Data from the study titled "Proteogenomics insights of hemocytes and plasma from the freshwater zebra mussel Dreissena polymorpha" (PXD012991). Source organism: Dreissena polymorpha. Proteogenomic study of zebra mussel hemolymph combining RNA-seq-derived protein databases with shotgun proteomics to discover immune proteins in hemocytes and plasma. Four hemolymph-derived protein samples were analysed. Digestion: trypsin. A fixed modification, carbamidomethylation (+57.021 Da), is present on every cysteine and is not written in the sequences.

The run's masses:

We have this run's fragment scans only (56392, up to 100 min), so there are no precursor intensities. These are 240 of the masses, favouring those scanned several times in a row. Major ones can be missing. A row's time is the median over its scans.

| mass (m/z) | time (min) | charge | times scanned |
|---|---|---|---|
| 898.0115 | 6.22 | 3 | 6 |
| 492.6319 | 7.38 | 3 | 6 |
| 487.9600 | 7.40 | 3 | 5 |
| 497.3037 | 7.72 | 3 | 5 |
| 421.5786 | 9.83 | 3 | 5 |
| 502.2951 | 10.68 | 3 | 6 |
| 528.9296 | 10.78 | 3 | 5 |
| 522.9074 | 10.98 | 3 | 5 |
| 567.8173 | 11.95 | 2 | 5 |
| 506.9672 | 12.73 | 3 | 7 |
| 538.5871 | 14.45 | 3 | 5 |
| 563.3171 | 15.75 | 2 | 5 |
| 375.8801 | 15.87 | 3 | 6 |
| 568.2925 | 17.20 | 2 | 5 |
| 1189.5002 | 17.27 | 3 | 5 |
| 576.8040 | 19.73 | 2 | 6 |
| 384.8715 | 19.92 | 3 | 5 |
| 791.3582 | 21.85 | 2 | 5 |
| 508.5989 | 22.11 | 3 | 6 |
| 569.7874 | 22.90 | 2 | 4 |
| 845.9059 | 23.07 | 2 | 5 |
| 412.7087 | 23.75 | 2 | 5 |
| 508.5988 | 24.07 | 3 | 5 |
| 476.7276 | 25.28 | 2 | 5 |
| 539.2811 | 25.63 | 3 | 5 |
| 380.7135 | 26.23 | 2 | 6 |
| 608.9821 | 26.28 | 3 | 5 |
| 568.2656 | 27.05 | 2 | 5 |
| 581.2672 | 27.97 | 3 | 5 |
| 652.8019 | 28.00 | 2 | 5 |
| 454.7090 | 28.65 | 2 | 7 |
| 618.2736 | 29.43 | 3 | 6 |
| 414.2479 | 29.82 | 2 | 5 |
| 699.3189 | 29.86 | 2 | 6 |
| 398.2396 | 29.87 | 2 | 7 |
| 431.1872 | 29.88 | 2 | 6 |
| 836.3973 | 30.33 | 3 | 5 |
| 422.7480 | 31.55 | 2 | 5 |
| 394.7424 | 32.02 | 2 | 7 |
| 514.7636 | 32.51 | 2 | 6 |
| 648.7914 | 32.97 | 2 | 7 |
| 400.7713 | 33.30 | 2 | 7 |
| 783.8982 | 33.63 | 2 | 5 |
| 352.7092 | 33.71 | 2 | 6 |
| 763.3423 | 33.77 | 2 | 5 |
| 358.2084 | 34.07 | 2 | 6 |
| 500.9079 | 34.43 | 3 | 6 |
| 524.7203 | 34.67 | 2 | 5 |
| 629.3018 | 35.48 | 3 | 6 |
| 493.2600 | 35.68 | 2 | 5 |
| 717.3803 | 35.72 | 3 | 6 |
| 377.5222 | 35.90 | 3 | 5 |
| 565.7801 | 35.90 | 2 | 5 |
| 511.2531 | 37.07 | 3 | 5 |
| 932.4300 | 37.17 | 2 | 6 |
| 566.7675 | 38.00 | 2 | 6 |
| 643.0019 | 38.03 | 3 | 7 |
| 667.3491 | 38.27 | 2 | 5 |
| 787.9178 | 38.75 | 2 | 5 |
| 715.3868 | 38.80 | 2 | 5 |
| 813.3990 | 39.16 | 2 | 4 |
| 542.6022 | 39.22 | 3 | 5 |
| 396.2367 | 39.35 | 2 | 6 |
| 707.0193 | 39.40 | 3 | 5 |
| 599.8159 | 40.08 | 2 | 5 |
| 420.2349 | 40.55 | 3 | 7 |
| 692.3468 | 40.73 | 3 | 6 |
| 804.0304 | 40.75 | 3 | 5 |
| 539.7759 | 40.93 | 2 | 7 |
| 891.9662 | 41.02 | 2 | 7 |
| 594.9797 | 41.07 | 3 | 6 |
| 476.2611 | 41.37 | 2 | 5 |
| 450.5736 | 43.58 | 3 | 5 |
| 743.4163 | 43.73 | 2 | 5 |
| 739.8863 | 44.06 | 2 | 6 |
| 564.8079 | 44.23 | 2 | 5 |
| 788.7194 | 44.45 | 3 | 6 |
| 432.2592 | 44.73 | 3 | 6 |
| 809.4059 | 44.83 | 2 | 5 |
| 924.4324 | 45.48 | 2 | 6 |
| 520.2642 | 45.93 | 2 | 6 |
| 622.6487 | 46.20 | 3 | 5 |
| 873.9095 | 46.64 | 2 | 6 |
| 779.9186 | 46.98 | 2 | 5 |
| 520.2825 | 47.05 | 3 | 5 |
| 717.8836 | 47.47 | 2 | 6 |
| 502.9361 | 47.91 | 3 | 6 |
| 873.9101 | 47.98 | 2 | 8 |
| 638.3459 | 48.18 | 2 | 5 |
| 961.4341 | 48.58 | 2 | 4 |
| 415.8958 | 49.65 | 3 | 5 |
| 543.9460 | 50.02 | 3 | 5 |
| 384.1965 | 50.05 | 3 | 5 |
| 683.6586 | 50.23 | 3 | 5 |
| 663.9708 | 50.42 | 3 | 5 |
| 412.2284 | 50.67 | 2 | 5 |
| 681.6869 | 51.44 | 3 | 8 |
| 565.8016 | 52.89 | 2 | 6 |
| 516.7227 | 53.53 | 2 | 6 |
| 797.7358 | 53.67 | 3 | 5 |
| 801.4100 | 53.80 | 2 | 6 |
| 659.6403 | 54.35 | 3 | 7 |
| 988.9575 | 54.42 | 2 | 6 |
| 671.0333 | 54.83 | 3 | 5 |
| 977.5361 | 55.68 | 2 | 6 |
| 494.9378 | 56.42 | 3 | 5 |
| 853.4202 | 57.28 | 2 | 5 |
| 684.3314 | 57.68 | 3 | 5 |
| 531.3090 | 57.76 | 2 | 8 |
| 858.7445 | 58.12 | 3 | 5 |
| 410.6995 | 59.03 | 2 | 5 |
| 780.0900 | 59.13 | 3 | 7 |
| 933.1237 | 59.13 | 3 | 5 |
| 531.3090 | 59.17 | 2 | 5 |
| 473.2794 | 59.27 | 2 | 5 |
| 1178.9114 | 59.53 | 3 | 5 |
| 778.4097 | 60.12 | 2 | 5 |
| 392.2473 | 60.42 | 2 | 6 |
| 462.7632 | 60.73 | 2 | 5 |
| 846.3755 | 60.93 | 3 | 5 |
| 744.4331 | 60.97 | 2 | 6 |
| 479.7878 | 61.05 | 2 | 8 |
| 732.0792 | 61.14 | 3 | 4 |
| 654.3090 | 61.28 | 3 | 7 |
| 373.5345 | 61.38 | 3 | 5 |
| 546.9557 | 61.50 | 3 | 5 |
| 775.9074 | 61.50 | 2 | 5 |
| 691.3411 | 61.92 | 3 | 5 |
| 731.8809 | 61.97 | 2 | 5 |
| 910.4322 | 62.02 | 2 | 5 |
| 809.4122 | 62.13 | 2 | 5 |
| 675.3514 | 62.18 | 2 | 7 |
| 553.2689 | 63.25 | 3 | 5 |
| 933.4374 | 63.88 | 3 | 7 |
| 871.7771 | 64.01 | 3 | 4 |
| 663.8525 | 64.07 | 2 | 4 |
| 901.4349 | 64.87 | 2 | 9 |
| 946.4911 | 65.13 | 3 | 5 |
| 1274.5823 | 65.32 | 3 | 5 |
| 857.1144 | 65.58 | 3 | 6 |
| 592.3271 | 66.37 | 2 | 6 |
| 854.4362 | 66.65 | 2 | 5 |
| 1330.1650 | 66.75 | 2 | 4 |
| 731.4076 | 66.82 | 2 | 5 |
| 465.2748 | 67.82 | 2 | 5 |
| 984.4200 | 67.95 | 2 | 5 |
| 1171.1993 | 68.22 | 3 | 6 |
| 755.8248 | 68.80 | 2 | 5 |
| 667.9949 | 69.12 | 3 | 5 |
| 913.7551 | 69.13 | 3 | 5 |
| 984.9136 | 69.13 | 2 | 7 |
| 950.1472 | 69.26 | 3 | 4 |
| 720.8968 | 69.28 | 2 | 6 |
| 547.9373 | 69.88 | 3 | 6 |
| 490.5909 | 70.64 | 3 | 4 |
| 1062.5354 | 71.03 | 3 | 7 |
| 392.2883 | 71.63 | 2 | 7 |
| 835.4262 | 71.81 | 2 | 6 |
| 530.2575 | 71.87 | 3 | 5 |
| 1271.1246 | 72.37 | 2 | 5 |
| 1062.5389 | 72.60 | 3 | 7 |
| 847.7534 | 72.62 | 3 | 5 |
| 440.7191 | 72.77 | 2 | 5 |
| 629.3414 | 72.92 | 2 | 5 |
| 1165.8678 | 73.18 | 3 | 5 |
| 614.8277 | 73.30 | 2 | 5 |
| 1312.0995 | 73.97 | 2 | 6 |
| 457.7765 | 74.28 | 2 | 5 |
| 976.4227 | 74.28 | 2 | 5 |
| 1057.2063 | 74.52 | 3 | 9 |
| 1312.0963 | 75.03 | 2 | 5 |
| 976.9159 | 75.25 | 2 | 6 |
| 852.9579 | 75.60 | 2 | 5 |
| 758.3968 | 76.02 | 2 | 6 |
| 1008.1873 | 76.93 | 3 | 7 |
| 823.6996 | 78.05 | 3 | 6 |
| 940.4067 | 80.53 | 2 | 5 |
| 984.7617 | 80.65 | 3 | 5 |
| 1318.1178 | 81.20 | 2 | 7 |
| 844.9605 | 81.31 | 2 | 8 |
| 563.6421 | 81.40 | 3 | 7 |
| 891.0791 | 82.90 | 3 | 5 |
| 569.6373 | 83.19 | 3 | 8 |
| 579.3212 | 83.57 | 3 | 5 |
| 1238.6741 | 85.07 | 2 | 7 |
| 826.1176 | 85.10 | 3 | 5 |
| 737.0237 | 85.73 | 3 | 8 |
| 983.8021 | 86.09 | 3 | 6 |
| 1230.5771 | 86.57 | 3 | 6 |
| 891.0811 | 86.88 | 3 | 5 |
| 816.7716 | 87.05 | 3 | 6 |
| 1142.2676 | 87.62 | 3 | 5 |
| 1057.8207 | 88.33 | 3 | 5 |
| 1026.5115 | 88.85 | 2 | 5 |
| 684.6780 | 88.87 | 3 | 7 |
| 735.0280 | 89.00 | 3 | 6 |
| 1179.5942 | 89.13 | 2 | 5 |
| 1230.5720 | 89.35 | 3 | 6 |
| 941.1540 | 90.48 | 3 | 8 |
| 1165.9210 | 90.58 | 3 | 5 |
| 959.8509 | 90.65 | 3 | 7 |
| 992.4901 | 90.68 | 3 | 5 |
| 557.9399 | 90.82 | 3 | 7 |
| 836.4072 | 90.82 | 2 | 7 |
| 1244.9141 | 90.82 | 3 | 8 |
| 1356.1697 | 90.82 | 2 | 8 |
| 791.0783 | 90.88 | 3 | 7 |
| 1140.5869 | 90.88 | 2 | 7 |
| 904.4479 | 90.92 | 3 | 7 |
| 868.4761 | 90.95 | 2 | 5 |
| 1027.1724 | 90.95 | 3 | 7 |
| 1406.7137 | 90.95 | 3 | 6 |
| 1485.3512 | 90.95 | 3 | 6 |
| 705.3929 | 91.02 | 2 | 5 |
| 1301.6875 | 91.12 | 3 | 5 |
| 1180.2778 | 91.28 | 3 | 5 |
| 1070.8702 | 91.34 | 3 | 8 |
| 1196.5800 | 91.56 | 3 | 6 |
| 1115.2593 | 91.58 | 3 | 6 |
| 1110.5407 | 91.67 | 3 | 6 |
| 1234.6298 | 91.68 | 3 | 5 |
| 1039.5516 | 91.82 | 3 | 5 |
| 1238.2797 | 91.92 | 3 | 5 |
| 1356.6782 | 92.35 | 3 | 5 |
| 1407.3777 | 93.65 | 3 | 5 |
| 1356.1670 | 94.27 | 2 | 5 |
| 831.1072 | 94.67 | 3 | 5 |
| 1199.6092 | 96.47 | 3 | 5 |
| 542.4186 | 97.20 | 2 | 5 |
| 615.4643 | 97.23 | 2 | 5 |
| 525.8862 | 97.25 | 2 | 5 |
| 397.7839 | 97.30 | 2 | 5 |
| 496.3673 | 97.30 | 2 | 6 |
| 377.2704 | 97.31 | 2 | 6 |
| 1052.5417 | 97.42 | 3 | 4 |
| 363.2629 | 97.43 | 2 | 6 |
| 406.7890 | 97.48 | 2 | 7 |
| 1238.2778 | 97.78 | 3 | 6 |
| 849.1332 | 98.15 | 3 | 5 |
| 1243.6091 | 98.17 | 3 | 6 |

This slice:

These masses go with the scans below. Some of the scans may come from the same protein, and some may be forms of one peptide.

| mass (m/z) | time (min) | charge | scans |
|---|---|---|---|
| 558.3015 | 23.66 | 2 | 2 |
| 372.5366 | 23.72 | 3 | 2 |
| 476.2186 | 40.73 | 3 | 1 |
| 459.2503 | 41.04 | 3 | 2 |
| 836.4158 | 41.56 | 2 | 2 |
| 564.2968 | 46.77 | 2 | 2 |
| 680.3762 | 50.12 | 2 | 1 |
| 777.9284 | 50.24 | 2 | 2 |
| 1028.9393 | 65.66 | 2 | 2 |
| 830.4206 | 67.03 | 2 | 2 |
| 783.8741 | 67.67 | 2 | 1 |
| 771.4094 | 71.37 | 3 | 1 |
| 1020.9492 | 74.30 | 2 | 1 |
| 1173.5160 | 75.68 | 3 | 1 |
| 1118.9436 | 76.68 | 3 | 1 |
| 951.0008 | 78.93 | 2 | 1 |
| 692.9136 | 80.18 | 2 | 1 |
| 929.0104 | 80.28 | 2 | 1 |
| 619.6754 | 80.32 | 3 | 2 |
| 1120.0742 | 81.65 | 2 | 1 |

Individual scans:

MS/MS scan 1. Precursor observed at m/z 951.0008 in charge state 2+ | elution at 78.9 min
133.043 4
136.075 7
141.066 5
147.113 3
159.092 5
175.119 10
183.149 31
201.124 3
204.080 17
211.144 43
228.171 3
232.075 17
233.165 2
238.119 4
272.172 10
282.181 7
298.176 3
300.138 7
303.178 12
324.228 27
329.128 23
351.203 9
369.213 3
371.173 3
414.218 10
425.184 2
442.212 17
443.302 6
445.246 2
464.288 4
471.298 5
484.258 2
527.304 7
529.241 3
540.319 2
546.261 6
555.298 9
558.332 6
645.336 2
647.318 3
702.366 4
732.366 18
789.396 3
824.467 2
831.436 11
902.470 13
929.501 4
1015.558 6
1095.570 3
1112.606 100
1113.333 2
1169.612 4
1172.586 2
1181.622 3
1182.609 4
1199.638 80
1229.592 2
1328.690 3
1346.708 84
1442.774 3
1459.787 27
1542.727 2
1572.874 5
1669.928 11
Peptide call: CAPLLFSPIAVSVNEQR
Estimated confidence: 0.99
Interpreted peaks: 133.043 a1; 175.119 y1; 183.149 internal PL-CO; 204.080 a2; 211.144 internal PL; 232.075 b2; 282.181 internal APL; 298.176 internal SPI; 303.178 y2; 324.228 internal PLL; 329.128 b3; 369.213 internal SPIA; 414.218 a4; 442.212 b4; 445.246 internal LFSP; 471.298 internal PLLF; 527.304 a5; 529.241 y4-NH3; 546.261 y4; 555.298 b5; 558.332 internal PLLFS; 645.336 y5; 702.366 b6; 732.366 y6; 789.396 b7; 831.436 y7; 902.470 y8; 1015.558 y9; 1095.570 y10-NH3; 1112.606 y10; 1181.622 y11-H2O; 1182.609 y11-NH3; 1199.638 y11; 1328.690 y12-H2O; 1346.708 y12; 1442.774 y13-NH3; 1459.787 y13; 1572.874 y14; 1669.928 y15

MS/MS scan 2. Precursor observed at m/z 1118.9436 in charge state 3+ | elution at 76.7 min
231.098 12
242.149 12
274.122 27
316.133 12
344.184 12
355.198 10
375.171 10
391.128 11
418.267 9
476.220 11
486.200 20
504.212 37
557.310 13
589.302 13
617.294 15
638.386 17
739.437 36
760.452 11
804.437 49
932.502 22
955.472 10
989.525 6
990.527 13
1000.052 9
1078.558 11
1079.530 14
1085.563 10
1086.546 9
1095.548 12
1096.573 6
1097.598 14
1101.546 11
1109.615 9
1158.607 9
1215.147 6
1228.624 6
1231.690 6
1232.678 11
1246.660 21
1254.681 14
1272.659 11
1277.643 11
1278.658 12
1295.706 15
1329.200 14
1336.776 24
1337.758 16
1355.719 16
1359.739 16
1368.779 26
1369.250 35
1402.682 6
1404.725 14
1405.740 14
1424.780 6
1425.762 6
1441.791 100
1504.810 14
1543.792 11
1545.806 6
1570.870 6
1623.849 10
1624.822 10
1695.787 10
Peptide call: LCTEIPEKLGLTPAM(ox)LKPLIENDTLESAIK at M+1
Estimated confidence: 0.90
Interpreted peaks: 274.122 b2; 316.133 internal PAM(ox); 344.184 internal TEI; 355.198 internal PEK; 375.171 b3; 391.128 internal CTE; 418.267 y4; 476.220 a4; 486.200 b4-H2O; 504.212 b4; 557.310 internal PAM(ox)LK; 589.302 a5; 617.294 b5; 638.386 internal PEKLGL; 990.527 y9; 1000.052 y18^2+; 1101.546 y10-H2O; 1109.615 b20-NH3^2+; 1254.681 b11; 1355.719 b12; 1369.250 y25^2+; 1424.780 y13-H2O; 1425.762 y13-NH3; 1570.870 y14

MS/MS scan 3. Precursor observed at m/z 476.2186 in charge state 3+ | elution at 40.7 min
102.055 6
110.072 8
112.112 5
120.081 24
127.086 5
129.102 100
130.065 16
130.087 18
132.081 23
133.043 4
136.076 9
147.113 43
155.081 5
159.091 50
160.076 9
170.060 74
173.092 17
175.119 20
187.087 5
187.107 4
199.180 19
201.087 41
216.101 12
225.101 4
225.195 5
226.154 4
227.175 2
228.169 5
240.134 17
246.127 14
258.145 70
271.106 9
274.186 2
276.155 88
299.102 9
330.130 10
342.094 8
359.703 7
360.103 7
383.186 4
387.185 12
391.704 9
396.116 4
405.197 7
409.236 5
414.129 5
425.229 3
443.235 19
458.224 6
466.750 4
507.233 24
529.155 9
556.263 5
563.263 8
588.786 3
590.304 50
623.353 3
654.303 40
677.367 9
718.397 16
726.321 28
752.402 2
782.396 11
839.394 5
Peptide call: WEDDVKFGM(ox)QR
Estimated confidence: 0.99
Interpreted peaks: 102.055 Imm-E; 120.081 Imm-F; 159.091 Imm-W; 175.119 y1; 359.703 y6-CH4SO^2+; 383.186 y6-NH3^2+; 391.704 y6^2+; 443.235 y4-CH4SO; 507.233 y4; 556.263 y9^2+; 590.304 y5-CH4SO; 654.303 y5; 718.397 y6-CH4SO; 782.396 y6

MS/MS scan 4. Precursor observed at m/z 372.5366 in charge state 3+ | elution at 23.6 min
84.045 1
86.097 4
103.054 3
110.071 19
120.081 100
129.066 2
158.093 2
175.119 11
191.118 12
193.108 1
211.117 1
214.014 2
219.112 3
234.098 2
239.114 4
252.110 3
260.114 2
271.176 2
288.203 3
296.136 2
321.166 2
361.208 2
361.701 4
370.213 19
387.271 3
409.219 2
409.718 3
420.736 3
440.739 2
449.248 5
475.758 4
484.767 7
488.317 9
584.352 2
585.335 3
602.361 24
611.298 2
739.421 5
Peptide call: FAGTHNTVIR
Estimated confidence: 0.99
Interpreted peaks: 86.097 Imm-L/I; 110.071 Imm-H; 120.081 Imm-F; 129.066 internal AG; 158.093 y1-NH3; 175.119 y1; 191.118 a2; 211.117 internal TH-CO; 219.112 b2; 239.114 internal TH; 252.110 internal HN; 271.176 y2-NH3; 288.203 y2; 296.136 internal GTH; 361.208 y6-H2O^2+; 361.701 y6-NH3^2+; 370.213 y6^2+; 387.271 y3; 420.736 y7^2+; 440.739 y8-NH3^2+; 449.248 y8^2+; 475.758 y9-H2O^2+; 484.767 y9^2+; 488.317 y4; 584.352 y5-H2O; 585.335 y5-NH3; 602.361 y5; 739.421 y6

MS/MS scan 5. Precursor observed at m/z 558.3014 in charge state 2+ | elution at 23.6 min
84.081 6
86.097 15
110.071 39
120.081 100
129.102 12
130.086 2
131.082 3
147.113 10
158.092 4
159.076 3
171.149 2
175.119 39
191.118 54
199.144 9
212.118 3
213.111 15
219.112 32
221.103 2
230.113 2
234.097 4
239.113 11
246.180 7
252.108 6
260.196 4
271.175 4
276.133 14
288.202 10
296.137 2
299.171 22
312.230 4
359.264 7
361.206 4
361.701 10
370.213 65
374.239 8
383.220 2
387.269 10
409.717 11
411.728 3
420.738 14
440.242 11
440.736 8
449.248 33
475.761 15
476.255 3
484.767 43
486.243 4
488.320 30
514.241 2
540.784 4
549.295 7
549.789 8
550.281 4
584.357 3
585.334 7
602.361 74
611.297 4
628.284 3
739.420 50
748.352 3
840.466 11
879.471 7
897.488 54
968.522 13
Same neutral mass as scan 4, at another charge and at about the same time. Recurring here: scan 4's y3, y4, y5, y6, y6^2+, y7^2+, y8^2+ and y9^2+.
Peptide call: FAGTHNTVIR
Estimated confidence: 0.99
Interpreted peaks: 86.097 Imm-L/I; 110.071 Imm-H; 120.081 Imm-F; 131.082 internal GT-CO; 158.092 y1-NH3; 159.076 internal GT; 175.119 y1; 191.118 a2; 219.112 b2; 221.103 internal TH-H2O; 230.113 internal AGT; 239.113 internal TH; 252.108 internal HN; 271.175 y2-NH3; 276.133 b3; 288.202 y2; 296.137 internal GTH; 361.206 y6-H2O^2+; 361.701 y6-NH3^2+; 370.213 y6^2+; 387.269 y3; 411.728 y7-H2O^2+; 420.738 y7^2+; 440.242 y8-H2O^2+; 440.736 y8-NH3^2+; 449.248 y8^2+; 475.761 y9-H2O^2+; 476.255 y9-NH3^2+; 484.767 y9^2+; 486.243 a5; 488.320 y4; 514.241 b5; 549.295 parent-H2O^2+; 549.789 parent-NH3^2+; 585.334 y5-NH3; 602.361 y5; 628.284 b6; 739.420 y6; 840.466 y7; 879.471 y8-H2O; 897.488 y8; 968.522 y9

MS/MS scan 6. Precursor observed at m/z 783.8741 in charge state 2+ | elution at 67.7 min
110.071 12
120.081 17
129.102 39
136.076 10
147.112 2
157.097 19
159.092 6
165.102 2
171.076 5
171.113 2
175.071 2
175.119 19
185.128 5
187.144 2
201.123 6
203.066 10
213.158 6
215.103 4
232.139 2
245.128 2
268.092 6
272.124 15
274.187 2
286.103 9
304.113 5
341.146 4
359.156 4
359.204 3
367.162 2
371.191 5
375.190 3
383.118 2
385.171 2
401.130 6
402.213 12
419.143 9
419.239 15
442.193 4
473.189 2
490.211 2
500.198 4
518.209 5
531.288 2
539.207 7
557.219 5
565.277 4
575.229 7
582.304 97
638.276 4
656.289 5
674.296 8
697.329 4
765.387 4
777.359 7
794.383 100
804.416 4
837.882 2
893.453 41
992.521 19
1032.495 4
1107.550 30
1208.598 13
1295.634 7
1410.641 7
Peptide call: GVDSTDVVPDYPFR
Estimated confidence: 0.99
Interpreted peaks: 120.081 Imm-F; 129.102 a2; 136.076 Imm-Y; 157.097 b2; 175.071 internal DS-CO; 175.119 y1; 203.066 internal DS; 215.103 internal VD; 245.128 internal PF; 272.124 b3; 286.103 internal DST-H2O; 304.113 internal DST; 341.146 b4-H2O; 359.156 b4; 402.213 y3-NH3; 419.143 internal DSTD; 419.239 y3; 442.193 b5-H2O; 557.219 b6-H2O; 565.277 y4-NH3; 575.229 b6; 582.304 y4; 656.289 b7-H2O; 674.296 b7; 697.329 y5; 777.359 y6-NH3; 794.383 y6; 893.453 y7; 992.521 y8; 1107.550 y9; 1208.598 y10; 1295.634 y11; 1410.641 y12

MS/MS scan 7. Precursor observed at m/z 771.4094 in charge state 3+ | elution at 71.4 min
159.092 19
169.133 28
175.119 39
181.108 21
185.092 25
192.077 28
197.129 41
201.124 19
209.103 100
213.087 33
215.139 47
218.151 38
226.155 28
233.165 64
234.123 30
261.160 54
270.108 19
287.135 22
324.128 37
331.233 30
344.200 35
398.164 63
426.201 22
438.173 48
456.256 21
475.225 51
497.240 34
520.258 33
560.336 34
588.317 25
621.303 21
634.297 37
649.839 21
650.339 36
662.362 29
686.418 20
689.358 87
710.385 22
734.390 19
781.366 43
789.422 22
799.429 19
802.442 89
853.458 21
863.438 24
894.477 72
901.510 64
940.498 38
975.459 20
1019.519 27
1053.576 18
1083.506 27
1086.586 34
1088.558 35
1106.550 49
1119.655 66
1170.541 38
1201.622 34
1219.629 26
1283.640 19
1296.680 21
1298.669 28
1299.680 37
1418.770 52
Peptide call: AHDNPVFLPSDPKYTWILAK
Estimated confidence: 0.90
Interpreted peaks: 159.092 Imm-W; 181.108 a2; 201.124 y2-NH3; 209.103 b2; 218.151 y2; 324.128 b3; 331.233 y3; 344.200 internal PVF; 426.201 internal DNPV; 438.173 b4; 560.336 y9^2+; 634.297 b6; 781.366 b7; 1119.655 y9; 1418.770 y12

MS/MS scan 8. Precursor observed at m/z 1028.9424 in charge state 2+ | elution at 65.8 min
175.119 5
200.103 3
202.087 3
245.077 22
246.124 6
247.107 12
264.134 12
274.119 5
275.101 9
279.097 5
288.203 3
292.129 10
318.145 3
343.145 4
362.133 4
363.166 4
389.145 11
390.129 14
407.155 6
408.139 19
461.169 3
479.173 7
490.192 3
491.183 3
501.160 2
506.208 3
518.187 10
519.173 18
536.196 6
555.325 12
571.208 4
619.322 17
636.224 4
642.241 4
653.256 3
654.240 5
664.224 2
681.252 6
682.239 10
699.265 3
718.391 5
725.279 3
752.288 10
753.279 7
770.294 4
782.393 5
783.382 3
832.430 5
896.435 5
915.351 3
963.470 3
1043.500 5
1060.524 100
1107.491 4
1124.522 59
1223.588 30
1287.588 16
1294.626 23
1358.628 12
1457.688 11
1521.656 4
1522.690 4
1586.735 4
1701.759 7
Peptide call: QYDEYAYPMNYPSM(ox)LR
Estimated confidence: 0.99
Interpreted peaks: 175.119 y1; 245.077 internal DE; 264.134 a2; 274.119 b2-H2O; 275.101 b2-NH3; 279.097 internal YD; 288.203 y2; 292.129 b2; 343.145 internal PMN; 389.145 b3-H2O; 390.129 b3-NH3; 407.155 b3; 408.139 internal YDE; 479.173 internal DEYA; 506.208 internal YPMN; 518.187 b4-H2O; 519.173 b4-NH3; 536.196 b4; 555.325 y5-CH4SO; 619.322 y5; 681.252 b5-H2O; 682.239 b5-NH3; 699.265 b5; 718.391 y6-CH4SO; 752.288 b6-H2O; 753.279 b6-NH3; 770.294 b6; 782.393 y6; 832.430 y7-CH4SO; 896.435 y7; 915.351 b7-H2O; 963.470 y8-CH4SO; 1060.524 y9-CH4SO; 1107.491 y9-NH3; 1124.522 y9; 1223.588 y10-CH4SO; 1287.588 y10; 1294.626 y11-CH4SO; 1358.628 y11; 1457.688 y12-CH4SO; 1586.735 y13-CH4SO; 1701.759 y14-CH4SO

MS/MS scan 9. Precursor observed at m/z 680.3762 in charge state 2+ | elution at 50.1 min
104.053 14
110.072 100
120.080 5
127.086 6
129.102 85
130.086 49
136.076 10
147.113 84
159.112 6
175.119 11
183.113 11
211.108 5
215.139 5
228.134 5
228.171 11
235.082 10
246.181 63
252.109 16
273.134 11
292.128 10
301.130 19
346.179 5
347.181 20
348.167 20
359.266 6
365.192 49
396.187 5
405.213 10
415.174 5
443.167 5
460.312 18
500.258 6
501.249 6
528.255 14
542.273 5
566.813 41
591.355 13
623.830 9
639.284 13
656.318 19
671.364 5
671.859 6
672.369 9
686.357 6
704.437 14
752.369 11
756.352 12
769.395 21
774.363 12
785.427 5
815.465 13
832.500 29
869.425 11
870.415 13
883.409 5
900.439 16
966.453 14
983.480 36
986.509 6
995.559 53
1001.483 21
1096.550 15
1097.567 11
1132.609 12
Peptide call: LNHYQVMTILK
Estimated confidence: 0.99
Interpreted peaks: 104.053 Imm-M; 110.072 Imm-H; 129.102 y1-H2O; 130.086 y1-NH3; 136.076 Imm-Y; 147.113 y1; 211.108 b2-NH3; 215.139 internal TI; 228.134 b2; 252.109 internal NH; 273.134 internal HY-CO; 292.128 internal YQ; 301.130 internal HY; 346.179 internal MTI; 347.181 b3-H2O; 348.167 b3-NH3; 365.192 b3; 415.174 internal NHY; 500.258 a4; 528.255 b4; 542.273 b9-NH3^2+; 566.813 y9^2+; 623.830 y10^2+; 639.284 b5-NH3; 656.318 b5; 671.364 parent-H2O^2+; 671.859 parent-NH3^2+; 704.437 y6; 815.465 y7-NH3; 832.500 y7; 995.559 y8; 1132.609 y9

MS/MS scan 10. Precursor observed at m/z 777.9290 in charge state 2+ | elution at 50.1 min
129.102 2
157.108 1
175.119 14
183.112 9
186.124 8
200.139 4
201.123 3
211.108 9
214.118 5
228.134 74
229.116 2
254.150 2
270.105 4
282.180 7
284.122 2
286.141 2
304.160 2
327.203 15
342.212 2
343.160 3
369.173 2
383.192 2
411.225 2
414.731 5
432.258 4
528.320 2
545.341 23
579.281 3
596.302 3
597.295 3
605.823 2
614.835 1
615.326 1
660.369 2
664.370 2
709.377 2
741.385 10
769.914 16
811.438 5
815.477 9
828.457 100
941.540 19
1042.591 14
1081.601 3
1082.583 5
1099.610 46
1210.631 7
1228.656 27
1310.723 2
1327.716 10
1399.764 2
Peptide call: LNVEGTLPADLKER
Estimated confidence: 0.99
Interpreted peaks: 157.108 y1-H2O; 175.119 y1; 186.124 internal NV-CO; 200.139 a2; 211.108 b2-NH3; 214.118 internal NV; 228.134 b2; 282.180 internal LPA; 284.122 internal PAD; 286.141 internal VEG; 304.160 y2; 327.203 b3; 343.160 internal NVE; 414.731 y7^2+; 432.258 y3; 528.320 y4-NH3; 545.341 y4; 596.302 b6-H2O; 597.295 b6-NH3; 605.823 y11-H2O^2+; 614.835 y11^2+; 660.369 y5; 664.370 y12^2+; 709.377 b7-H2O; 811.438 y7-NH3; 828.457 y7; 941.540 y8; 1042.591 y9; 1081.601 y10-H2O; 1082.583 y10-NH3; 1099.610 y10; 1210.631 y11-H2O; 1228.656 y11; 1327.716 y12

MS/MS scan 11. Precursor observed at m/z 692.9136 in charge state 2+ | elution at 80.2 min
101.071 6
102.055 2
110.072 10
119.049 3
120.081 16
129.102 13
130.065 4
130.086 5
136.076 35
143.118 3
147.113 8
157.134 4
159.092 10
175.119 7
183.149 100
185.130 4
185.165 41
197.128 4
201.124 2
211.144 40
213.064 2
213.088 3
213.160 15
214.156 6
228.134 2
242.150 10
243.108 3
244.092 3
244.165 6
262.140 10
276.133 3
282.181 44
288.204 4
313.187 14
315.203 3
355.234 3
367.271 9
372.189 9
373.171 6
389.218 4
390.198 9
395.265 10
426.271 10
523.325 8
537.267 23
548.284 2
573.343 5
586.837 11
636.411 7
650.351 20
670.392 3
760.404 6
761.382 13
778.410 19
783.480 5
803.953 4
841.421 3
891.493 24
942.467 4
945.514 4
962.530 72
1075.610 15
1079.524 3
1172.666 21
Peptide call: IVPIAIQLFQDK
Estimated confidence: 0.99
Interpreted peaks: 101.071 Imm-Q; 120.081 Imm-F; 129.102 y1-H2O; 130.086 y1-NH3; 147.113 y1; 157.134 internal IA-CO; 183.149 internal PI-CO; 185.130 internal IA; 185.165 a2; 197.128 internal VP; 211.144 internal PI; 213.160 b2; 214.156 internal IQ-CO; 242.150 internal IQ; 244.092 internal QD; 262.140 y2; 276.133 internal FQ; 282.181 internal PIA; 313.187 internal AIQ; 355.234 internal IQL; 372.189 y3-H2O; 373.171 y3-NH3; 389.218 internal QLF; 390.198 y3; 395.265 internal PIAI; 426.271 internal IAIQ; 523.325 internal PIAIQ; 537.267 y4; 586.837 y10^2+; 636.411 internal PIAIQL; 650.351 y5; 760.404 y6-H2O; 761.382 y6-NH3; 778.410 y6; 891.493 y7; 962.530 y8; 1075.610 y9; 1172.666 y10

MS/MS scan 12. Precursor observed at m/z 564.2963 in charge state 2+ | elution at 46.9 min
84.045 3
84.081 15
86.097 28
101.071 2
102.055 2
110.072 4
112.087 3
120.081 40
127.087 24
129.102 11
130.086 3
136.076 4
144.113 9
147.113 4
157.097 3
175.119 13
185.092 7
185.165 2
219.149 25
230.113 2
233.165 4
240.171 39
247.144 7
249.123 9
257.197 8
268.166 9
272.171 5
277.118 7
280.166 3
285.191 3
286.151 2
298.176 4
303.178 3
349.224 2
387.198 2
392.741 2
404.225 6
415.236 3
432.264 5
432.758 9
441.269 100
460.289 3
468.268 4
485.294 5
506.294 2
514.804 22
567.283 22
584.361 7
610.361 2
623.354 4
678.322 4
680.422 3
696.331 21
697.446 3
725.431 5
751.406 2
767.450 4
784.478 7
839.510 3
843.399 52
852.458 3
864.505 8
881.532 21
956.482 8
Peptide call: K(carb)LFEYTQR
Estimated confidence: 0.85
Close rivals: another sequence or form [0.15]
Interpreted peaks: 84.045 Imm-E-H2O; 86.097 Imm-L/I; 101.071 Imm-Q; 102.055 Imm-E; 112.087 Imm-R-NH3; 120.081 Imm-F; 136.076 Imm-Y; 144.113 a1; 175.119 y1; 257.197 a2; 268.166 b2-NH3; 285.191 b2; 286.151 y2-NH3; 303.178 y2; 387.198 y3-NH3; 404.225 y3; 415.236 b3-NH3; 432.264 b3; 567.283 y4; 678.322 y5-H2O; 696.331 y5; 843.399 y6; 956.482 y7

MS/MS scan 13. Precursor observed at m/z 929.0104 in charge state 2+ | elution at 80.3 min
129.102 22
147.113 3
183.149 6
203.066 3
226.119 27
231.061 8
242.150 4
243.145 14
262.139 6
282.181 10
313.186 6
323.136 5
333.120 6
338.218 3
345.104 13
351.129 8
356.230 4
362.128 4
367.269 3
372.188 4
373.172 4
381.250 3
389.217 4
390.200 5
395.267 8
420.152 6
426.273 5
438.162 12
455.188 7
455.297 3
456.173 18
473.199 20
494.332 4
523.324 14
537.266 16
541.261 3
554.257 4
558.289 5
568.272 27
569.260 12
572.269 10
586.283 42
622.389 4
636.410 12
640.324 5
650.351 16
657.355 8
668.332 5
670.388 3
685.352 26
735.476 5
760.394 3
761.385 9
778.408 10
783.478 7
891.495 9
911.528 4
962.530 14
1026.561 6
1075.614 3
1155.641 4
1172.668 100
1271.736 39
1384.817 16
Against scan 11, the neutral mass is about 472.19 Da heavier. Recurring here: that scan's y3, y4, y5, y6, y7, y8, y9 and y10. Moved by the same mass: scan 11's b2 to 685.352 (b6 here).
Peptide call: N(deam)DNKIVPIAIQLFQDK
Estimated confidence: 0.90
Interpreted peaks: 129.102 y1-H2O; 147.113 y1; 203.066 a2; 231.061 b2; 242.150 internal IQ; 243.145 internal NK; 262.139 y2; 282.181 internal PIA; 313.186 internal AIQ; 345.104 b3; 356.230 internal NKI; 372.188 y3-H2O; 373.172 y3-NH3; 381.250 internal VPIA; 389.217 internal QLF; 390.200 y3; 395.267 internal PIAI; 426.273 internal IAIQ; 455.188 b4-H2O; 455.297 internal NKIV; 456.173 b4-NH3; 473.199 b4; 523.324 internal PIAIQ; 537.266 y4; 558.289 a5; 568.272 b5-H2O; 569.260 b5-NH3; 586.283 b5; 636.410 internal PIAIQL; 650.351 y5; 657.355 a6; 668.332 b6-NH3; 685.352 b6; 760.394 y6-H2O; 761.385 y6-NH3; 778.408 y6; 891.495 y7; 962.530 y8; 1075.614 y9; 1155.641 y10-NH3; 1172.668 y10; 1271.736 y11; 1384.817 y12

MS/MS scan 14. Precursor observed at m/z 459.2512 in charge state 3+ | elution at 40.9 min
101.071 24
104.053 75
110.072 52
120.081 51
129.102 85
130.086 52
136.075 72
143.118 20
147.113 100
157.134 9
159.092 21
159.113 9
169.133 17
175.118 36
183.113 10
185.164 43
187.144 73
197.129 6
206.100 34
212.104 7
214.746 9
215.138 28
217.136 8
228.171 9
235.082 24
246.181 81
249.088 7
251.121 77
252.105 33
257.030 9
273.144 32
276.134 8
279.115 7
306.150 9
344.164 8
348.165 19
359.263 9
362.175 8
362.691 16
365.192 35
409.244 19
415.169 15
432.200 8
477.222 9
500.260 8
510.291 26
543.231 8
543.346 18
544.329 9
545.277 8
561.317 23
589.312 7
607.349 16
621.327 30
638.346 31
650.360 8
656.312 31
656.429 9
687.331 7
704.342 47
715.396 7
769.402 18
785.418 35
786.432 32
Relative to scan 9, the neutral mass is about 15.99 Da heavier. The peaks in common include that scan's b3, b5 and y1.
Peptide call: LNHYQVM(ox)TILK
Estimated confidence: 0.90
Interpreted peaks: 101.071 Imm-Q; 104.053 Imm-M; 110.072 Imm-H; 129.102 y1-H2O; 130.086 y1-NH3; 136.075 Imm-Y; 147.113 y1; 187.144 y3^2+; 344.164 internal M(ox)TI-H2O; 348.165 b3-NH3; 362.175 internal M(ox)TI; 365.192 b3; 543.231 internal NHYQ; 656.312 b5
Another precursor seems to contribute: MFQTYVK/2 at m/z 458.73, with 246.181 y2; 279.115 b2; 409.244 y3; 510.291 y4; 638.346 y5; 785.418 y6

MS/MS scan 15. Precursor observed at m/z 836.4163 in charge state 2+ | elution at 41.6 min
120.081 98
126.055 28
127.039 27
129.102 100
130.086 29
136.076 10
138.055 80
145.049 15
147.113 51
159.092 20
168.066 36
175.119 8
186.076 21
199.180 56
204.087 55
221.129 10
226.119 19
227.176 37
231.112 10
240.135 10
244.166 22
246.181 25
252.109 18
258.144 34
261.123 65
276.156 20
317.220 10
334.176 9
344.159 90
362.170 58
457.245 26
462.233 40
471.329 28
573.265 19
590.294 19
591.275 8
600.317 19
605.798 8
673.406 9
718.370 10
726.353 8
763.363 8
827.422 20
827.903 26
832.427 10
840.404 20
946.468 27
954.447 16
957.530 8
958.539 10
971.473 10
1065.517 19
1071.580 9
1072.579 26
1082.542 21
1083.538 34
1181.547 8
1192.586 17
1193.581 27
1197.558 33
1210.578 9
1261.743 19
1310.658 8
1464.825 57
Peptide call: (ac)-AFTINHNNKQWEK
Estimated confidence: 0.99
Interpreted peaks: 120.081 Imm-F; 129.102 y1-H2O; 130.086 y1-NH3; 147.113 y1; 159.092 Imm-W; 252.109 internal NH; 258.144 y2-H2O; 261.123 b2; 276.156 y2; 334.176 a3; 344.159 b3-H2O; 362.170 b3; 457.245 b4-H2O; 462.233 y3; 573.265 y4-NH3; 590.294 y4; 605.798 b10^2+; 726.353 b6; 763.363 b12^2+; 827.422 parent-H2O^2+; 827.903 parent-NH3^2+; 832.427 y6; 840.404 b7; 946.468 y7; 954.447 b8; 1065.517 b9-NH3; 1082.542 b9; 1083.538 y8; 1192.586 b10-H2O; 1193.581 b10-NH3; 1197.558 y9; 1210.578 b10; 1310.658 y10

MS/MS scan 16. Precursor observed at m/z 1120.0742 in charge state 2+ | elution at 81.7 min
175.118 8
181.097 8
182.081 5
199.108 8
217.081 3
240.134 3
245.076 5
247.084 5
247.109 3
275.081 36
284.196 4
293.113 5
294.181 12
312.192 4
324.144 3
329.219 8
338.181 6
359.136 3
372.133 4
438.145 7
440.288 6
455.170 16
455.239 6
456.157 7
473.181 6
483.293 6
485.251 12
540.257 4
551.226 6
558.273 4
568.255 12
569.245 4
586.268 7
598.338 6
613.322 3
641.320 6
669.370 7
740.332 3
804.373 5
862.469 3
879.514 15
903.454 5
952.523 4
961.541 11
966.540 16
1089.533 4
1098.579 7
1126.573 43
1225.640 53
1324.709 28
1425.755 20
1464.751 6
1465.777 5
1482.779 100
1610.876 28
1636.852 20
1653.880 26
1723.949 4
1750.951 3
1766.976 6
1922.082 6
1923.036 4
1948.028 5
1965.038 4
Peptide call: NCPTIK(carb)GTVVCSPIALFYR
Estimated confidence: 0.90
Interpreted peaks: 175.118 y1; 181.097 internal PT-H2O; 199.108 internal PT; 247.084 a2; 275.081 b2; 294.181 internal PTI-H2O; 312.192 internal PTI; 338.181 y2; 359.136 internal CPT; 372.133 b3; 455.170 b4-H2O; 456.157 b4-NH3; 473.181 b4; 483.293 internal PTIK(carb); 485.251 y3; 558.273 a5; 568.255 b5-H2O; 569.245 b5-NH3; 586.268 b5; 598.338 y4; 613.322 y10^2+; 669.370 y5; 740.332 b6-NH3; 879.514 y7; 966.540 y8; 1126.573 y9; 1225.640 y10; 1324.709 y11; 1425.755 y12; 1482.779 y13; 1636.852 y14-NH3; 1653.880 y14; 1766.976 y15; 1948.028 y17-NH3

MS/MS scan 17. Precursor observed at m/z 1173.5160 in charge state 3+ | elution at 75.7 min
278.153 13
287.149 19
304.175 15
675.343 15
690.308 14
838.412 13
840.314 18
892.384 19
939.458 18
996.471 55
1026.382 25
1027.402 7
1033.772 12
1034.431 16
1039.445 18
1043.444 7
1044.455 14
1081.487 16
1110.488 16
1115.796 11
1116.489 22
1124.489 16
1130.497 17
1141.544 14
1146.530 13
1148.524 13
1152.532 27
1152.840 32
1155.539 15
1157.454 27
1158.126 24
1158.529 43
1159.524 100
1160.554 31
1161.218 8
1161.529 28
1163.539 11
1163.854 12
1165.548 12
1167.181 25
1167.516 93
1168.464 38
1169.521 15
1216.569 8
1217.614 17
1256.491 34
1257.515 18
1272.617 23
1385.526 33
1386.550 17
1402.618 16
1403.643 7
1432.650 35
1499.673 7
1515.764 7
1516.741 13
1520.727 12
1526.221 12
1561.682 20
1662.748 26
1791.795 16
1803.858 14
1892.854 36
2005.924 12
Peptide call: HGDGENTEWMVEKITETECIYGTYSQGVER
Estimated confidence: 0.99
Interpreted peaks: 675.343 y6; 838.412 y7; 840.314 b8; 939.458 y8; 996.471 y9; 1026.382 b9; 1141.544 y10-H2O; 1157.454 b10; 1159.524 y10; 1167.516 parent-H2O^3+; 1256.491 b11; 1272.617 y11; 1385.526 b12; 1432.650 y12; 1561.682 y13; 1662.748 y14; 1791.795 y15; 1892.854 y16; 2005.924 y17

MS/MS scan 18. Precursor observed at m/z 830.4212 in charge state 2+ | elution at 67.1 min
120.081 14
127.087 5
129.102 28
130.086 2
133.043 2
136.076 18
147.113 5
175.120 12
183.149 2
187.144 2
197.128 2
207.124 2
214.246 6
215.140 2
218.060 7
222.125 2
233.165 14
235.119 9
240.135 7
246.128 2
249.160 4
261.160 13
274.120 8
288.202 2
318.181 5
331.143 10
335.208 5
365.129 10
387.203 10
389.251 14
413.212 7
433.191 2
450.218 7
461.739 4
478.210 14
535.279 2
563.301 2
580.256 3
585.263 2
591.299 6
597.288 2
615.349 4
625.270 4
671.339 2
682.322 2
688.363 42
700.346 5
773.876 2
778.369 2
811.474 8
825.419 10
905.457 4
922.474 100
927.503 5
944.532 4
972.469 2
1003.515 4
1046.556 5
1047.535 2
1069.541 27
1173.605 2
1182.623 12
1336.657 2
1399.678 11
Peptide call: IFGCLFPHPSDITR
Estimated confidence: 0.99
Interpreted peaks: 120.081 Imm-F; 133.043 Imm-C(cam); 175.120 y1; 187.144 internal IT-CO; 197.128 internal IT-H2O; 207.124 internal PH-CO; 215.140 internal IT; 218.060 internal GC; 233.165 a2; 235.119 internal PH; 246.128 internal CL-CO; 261.160 b2; 274.120 internal CL; 318.181 b3; 331.143 internal GCL; 365.129 internal FGC; 389.251 y3; 413.212 y7^2+; 450.218 a4; 461.739 y8^2+; 478.210 b4; 535.279 y9^2+; 563.301 a5; 591.299 b5; 671.339 y6-NH3; 688.363 y6; 700.346 y12^2+; 773.876 y13^2+; 825.419 y7; 905.457 y8-NH3; 922.474 y8; 972.469 b8; 1069.541 b9; 1182.623 y10; 1399.678 y12

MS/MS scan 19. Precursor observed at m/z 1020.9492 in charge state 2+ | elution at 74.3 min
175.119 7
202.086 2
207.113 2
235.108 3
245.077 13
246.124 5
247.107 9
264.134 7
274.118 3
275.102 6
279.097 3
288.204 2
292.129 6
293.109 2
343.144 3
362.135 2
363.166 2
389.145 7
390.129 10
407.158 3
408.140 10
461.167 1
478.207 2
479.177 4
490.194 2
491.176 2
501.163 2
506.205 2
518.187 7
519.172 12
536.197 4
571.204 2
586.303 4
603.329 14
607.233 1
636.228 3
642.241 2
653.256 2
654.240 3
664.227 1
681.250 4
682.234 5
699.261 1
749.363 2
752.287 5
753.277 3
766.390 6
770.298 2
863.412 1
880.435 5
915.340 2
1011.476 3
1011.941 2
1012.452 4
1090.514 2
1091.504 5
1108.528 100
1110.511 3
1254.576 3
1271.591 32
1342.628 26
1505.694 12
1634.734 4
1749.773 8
Compared with scan 8, this peptide measures about 15.99 Da lighter. Recurring here: that scan's b2, b3, b4, b5, b6, y1 and y2. Shifted by that mass: that scan's y5 to 603.329, y6 to 766.390, y7 to 880.435, y9 to 1108.528, y10 to 1271.591.
Peptide call: QYDEYAYPMNYPSMLR
Estimated confidence: 0.99
Interpreted peaks: 175.119 y1; 207.113 internal YA-CO; 235.108 internal YA; 245.077 internal DE; 264.134 a2; 274.118 b2-H2O; 275.102 b2-NH3; 279.097 internal YD; 288.204 y2; 292.129 b2; 343.144 internal PMN; 389.145 b3-H2O; 390.129 b3-NH3; 407.158 b3; 408.140 internal YDE; 479.177 internal DEYA; 506.205 internal YPMN; 518.187 b4-H2O; 519.172 b4-NH3; 536.197 b4; 571.204 internal YDEY; 586.303 y5-NH3; 603.329 y5; 681.250 b5-H2O; 682.234 b5-NH3; 699.261 b5; 749.363 y6-NH3; 752.287 b6-H2O; 753.277 b6-NH3; 766.390 y6; 770.298 b6; 863.412 y7-NH3; 880.435 y7; 1011.476 y8; 1011.941 parent-H2O^2+; 1012.452 parent-H2O^2+ isotope; 1090.514 y9-H2O; 1091.504 y9-NH3; 1108.528 y9; 1254.576 y10-NH3; 1271.591 y10; 1342.628 y11; 1505.694 y12; 1634.734 y13; 1749.773 y14

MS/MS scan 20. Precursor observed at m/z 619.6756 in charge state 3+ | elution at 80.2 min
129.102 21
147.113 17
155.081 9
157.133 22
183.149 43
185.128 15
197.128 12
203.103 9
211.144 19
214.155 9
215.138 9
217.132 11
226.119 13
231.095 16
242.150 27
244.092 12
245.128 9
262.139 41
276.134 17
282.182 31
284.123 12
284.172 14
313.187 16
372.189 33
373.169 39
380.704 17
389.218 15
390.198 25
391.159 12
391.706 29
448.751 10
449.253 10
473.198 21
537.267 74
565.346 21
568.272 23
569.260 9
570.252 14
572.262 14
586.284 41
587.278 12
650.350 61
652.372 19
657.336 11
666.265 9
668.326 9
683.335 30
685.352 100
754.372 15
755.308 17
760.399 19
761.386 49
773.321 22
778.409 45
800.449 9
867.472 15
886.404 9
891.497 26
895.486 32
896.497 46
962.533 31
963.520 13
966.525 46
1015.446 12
The same neutral mass as scan 13, in a different charge state and at about the same time. The peaks in common include scan 13's y1, y2, y3, y4, y5, y6, y7 and y8.
Peptide call: N(deam)DNKIVPIAIQLFQDK
Estimated confidence: 0.60
Close rivals: NDN(deam)KIVPIAIQLFQDK [0.40]
Interpreted peaks for the first candidate: 129.102 y1-H2O; 147.113 y1; 157.133 internal IA-CO; 183.149 internal PI-CO; 185.128 internal IA; 197.128 internal VP; 211.144 internal PI; 214.155 internal IQ-CO; 242.150 internal IQ; 244.092 internal QD; 262.139 y2; 276.134 internal FQ; 282.182 internal PIA; 313.187 internal AIQ; 372.189 y3-H2O; 373.169 y3-NH3; 380.704 y6-H2O^2+; 389.218 internal QLF; 390.198 y3; 391.159 internal FQD; 391.706 b7^2+; 473.198 b4; 537.267 y4; 568.272 b5-H2O; 569.260 b5-NH3; 586.284 b5; 650.350 y5; 652.372 b12-NH3^2+; 668.326 b6-NH3; 685.352 b6; 760.399 y6-H2O; 761.386 y6-NH3; 778.409 y6; 891.497 y7; 895.486 b8; 962.533 y8; 966.525 b9

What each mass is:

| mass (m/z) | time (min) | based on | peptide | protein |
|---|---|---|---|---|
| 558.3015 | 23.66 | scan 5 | FAGTHNTVIR | a variant or close relative of Lipoxygenase domain-containing protein (A0A9D4S276) |
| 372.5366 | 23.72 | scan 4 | FAGTHNTVIR | a variant or close relative of Lipoxygenase domain-containing protein (A0A9D4S276) |
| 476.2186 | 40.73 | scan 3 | WEDDVKFGM(ox)QR | Lipoxygenase domain-containing protein (A0A9D4S276) |
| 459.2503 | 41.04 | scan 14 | LNHYQVM(ox)TILK | a variant or close relative of Lipoxygenase domain-containing protein (A0A9D4S276) |
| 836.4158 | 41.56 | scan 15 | (ac)-AFTINHNNKQWEK | Lipoxygenase domain-containing protein (A0A9D4S276) |
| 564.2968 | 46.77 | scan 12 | K(carb)LFEYTQR | Lipoxygenase domain-containing protein (A0A9D4S276) |
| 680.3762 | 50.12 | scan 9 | LNHYQVMTILK | a variant or close relative of Lipoxygenase domain-containing protein (A0A9D4S276) |
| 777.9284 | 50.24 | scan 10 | LNVEGTLPADLKER | Lipoxygenase domain-containing protein (A0A9D4S276) |
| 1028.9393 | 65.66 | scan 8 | QYDEYAYPMNYPSM(ox)LR | Lipoxygenase domain-containing protein (A0A9D4S276) |
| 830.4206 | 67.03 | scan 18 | IFGCLFPHPSDITR | Lipoxygenase domain-containing protein (A0A9D4S276) |
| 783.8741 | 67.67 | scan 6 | GVDSTDVVPDYPFR | Lipoxygenase domain-containing protein (A0A9D4S276) |
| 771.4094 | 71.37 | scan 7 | AHDNPVFLPSDPKYTWILAK | Lipoxygenase domain-containing protein (A0A9D4S276) |
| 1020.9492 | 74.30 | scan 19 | QYDEYAYPMNYPSMLR | Lipoxygenase domain-containing protein (A0A9D4S276) |
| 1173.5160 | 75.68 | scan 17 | HGDGENTEWMVEKITETECIYGTYSQGVER | Lipoxygenase domain-containing protein (A0A9D4S276) |
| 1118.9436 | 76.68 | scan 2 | LCTEIPEKLGLTPAM(ox)LKPLIENDTLESAIK at M+1 | a variant or close relative of Lipoxygenase domain-containing protein (A0A9D4S276) |
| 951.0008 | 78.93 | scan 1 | CAPLLFSPIAVSVNEQR | Lipoxygenase domain-containing protein (A0A9D4S276) |
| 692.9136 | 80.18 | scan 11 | IVPIAIQLFQDK | Lipoxygenase domain-containing protein (A0A9D4S276) |
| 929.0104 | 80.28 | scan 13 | N(deam)DNKIVPIAIQLFQDK | Lipoxygenase domain-containing protein (A0A9D4S276) |
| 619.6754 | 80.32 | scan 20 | N(deam)DNKIVPIAIQLFQDK (site uncertain) | Lipoxygenase domain-containing protein (A0A9D4S276) |
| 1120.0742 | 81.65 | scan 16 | NCPTIK(carb)GTVVCSPIALFYR | Lipoxygenase domain-containing protein (A0A9D4S276) |

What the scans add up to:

- Scans 1, 2, 3, 4, 5, 6, 7, 8, 9, 10, 11, 12, 13, 14, 15, 16, 17, 18, 19 and 20: 16 peptides of Lipoxygenase domain-containing protein (DPMN_013206, A0A9D4S276) or of its close relatives.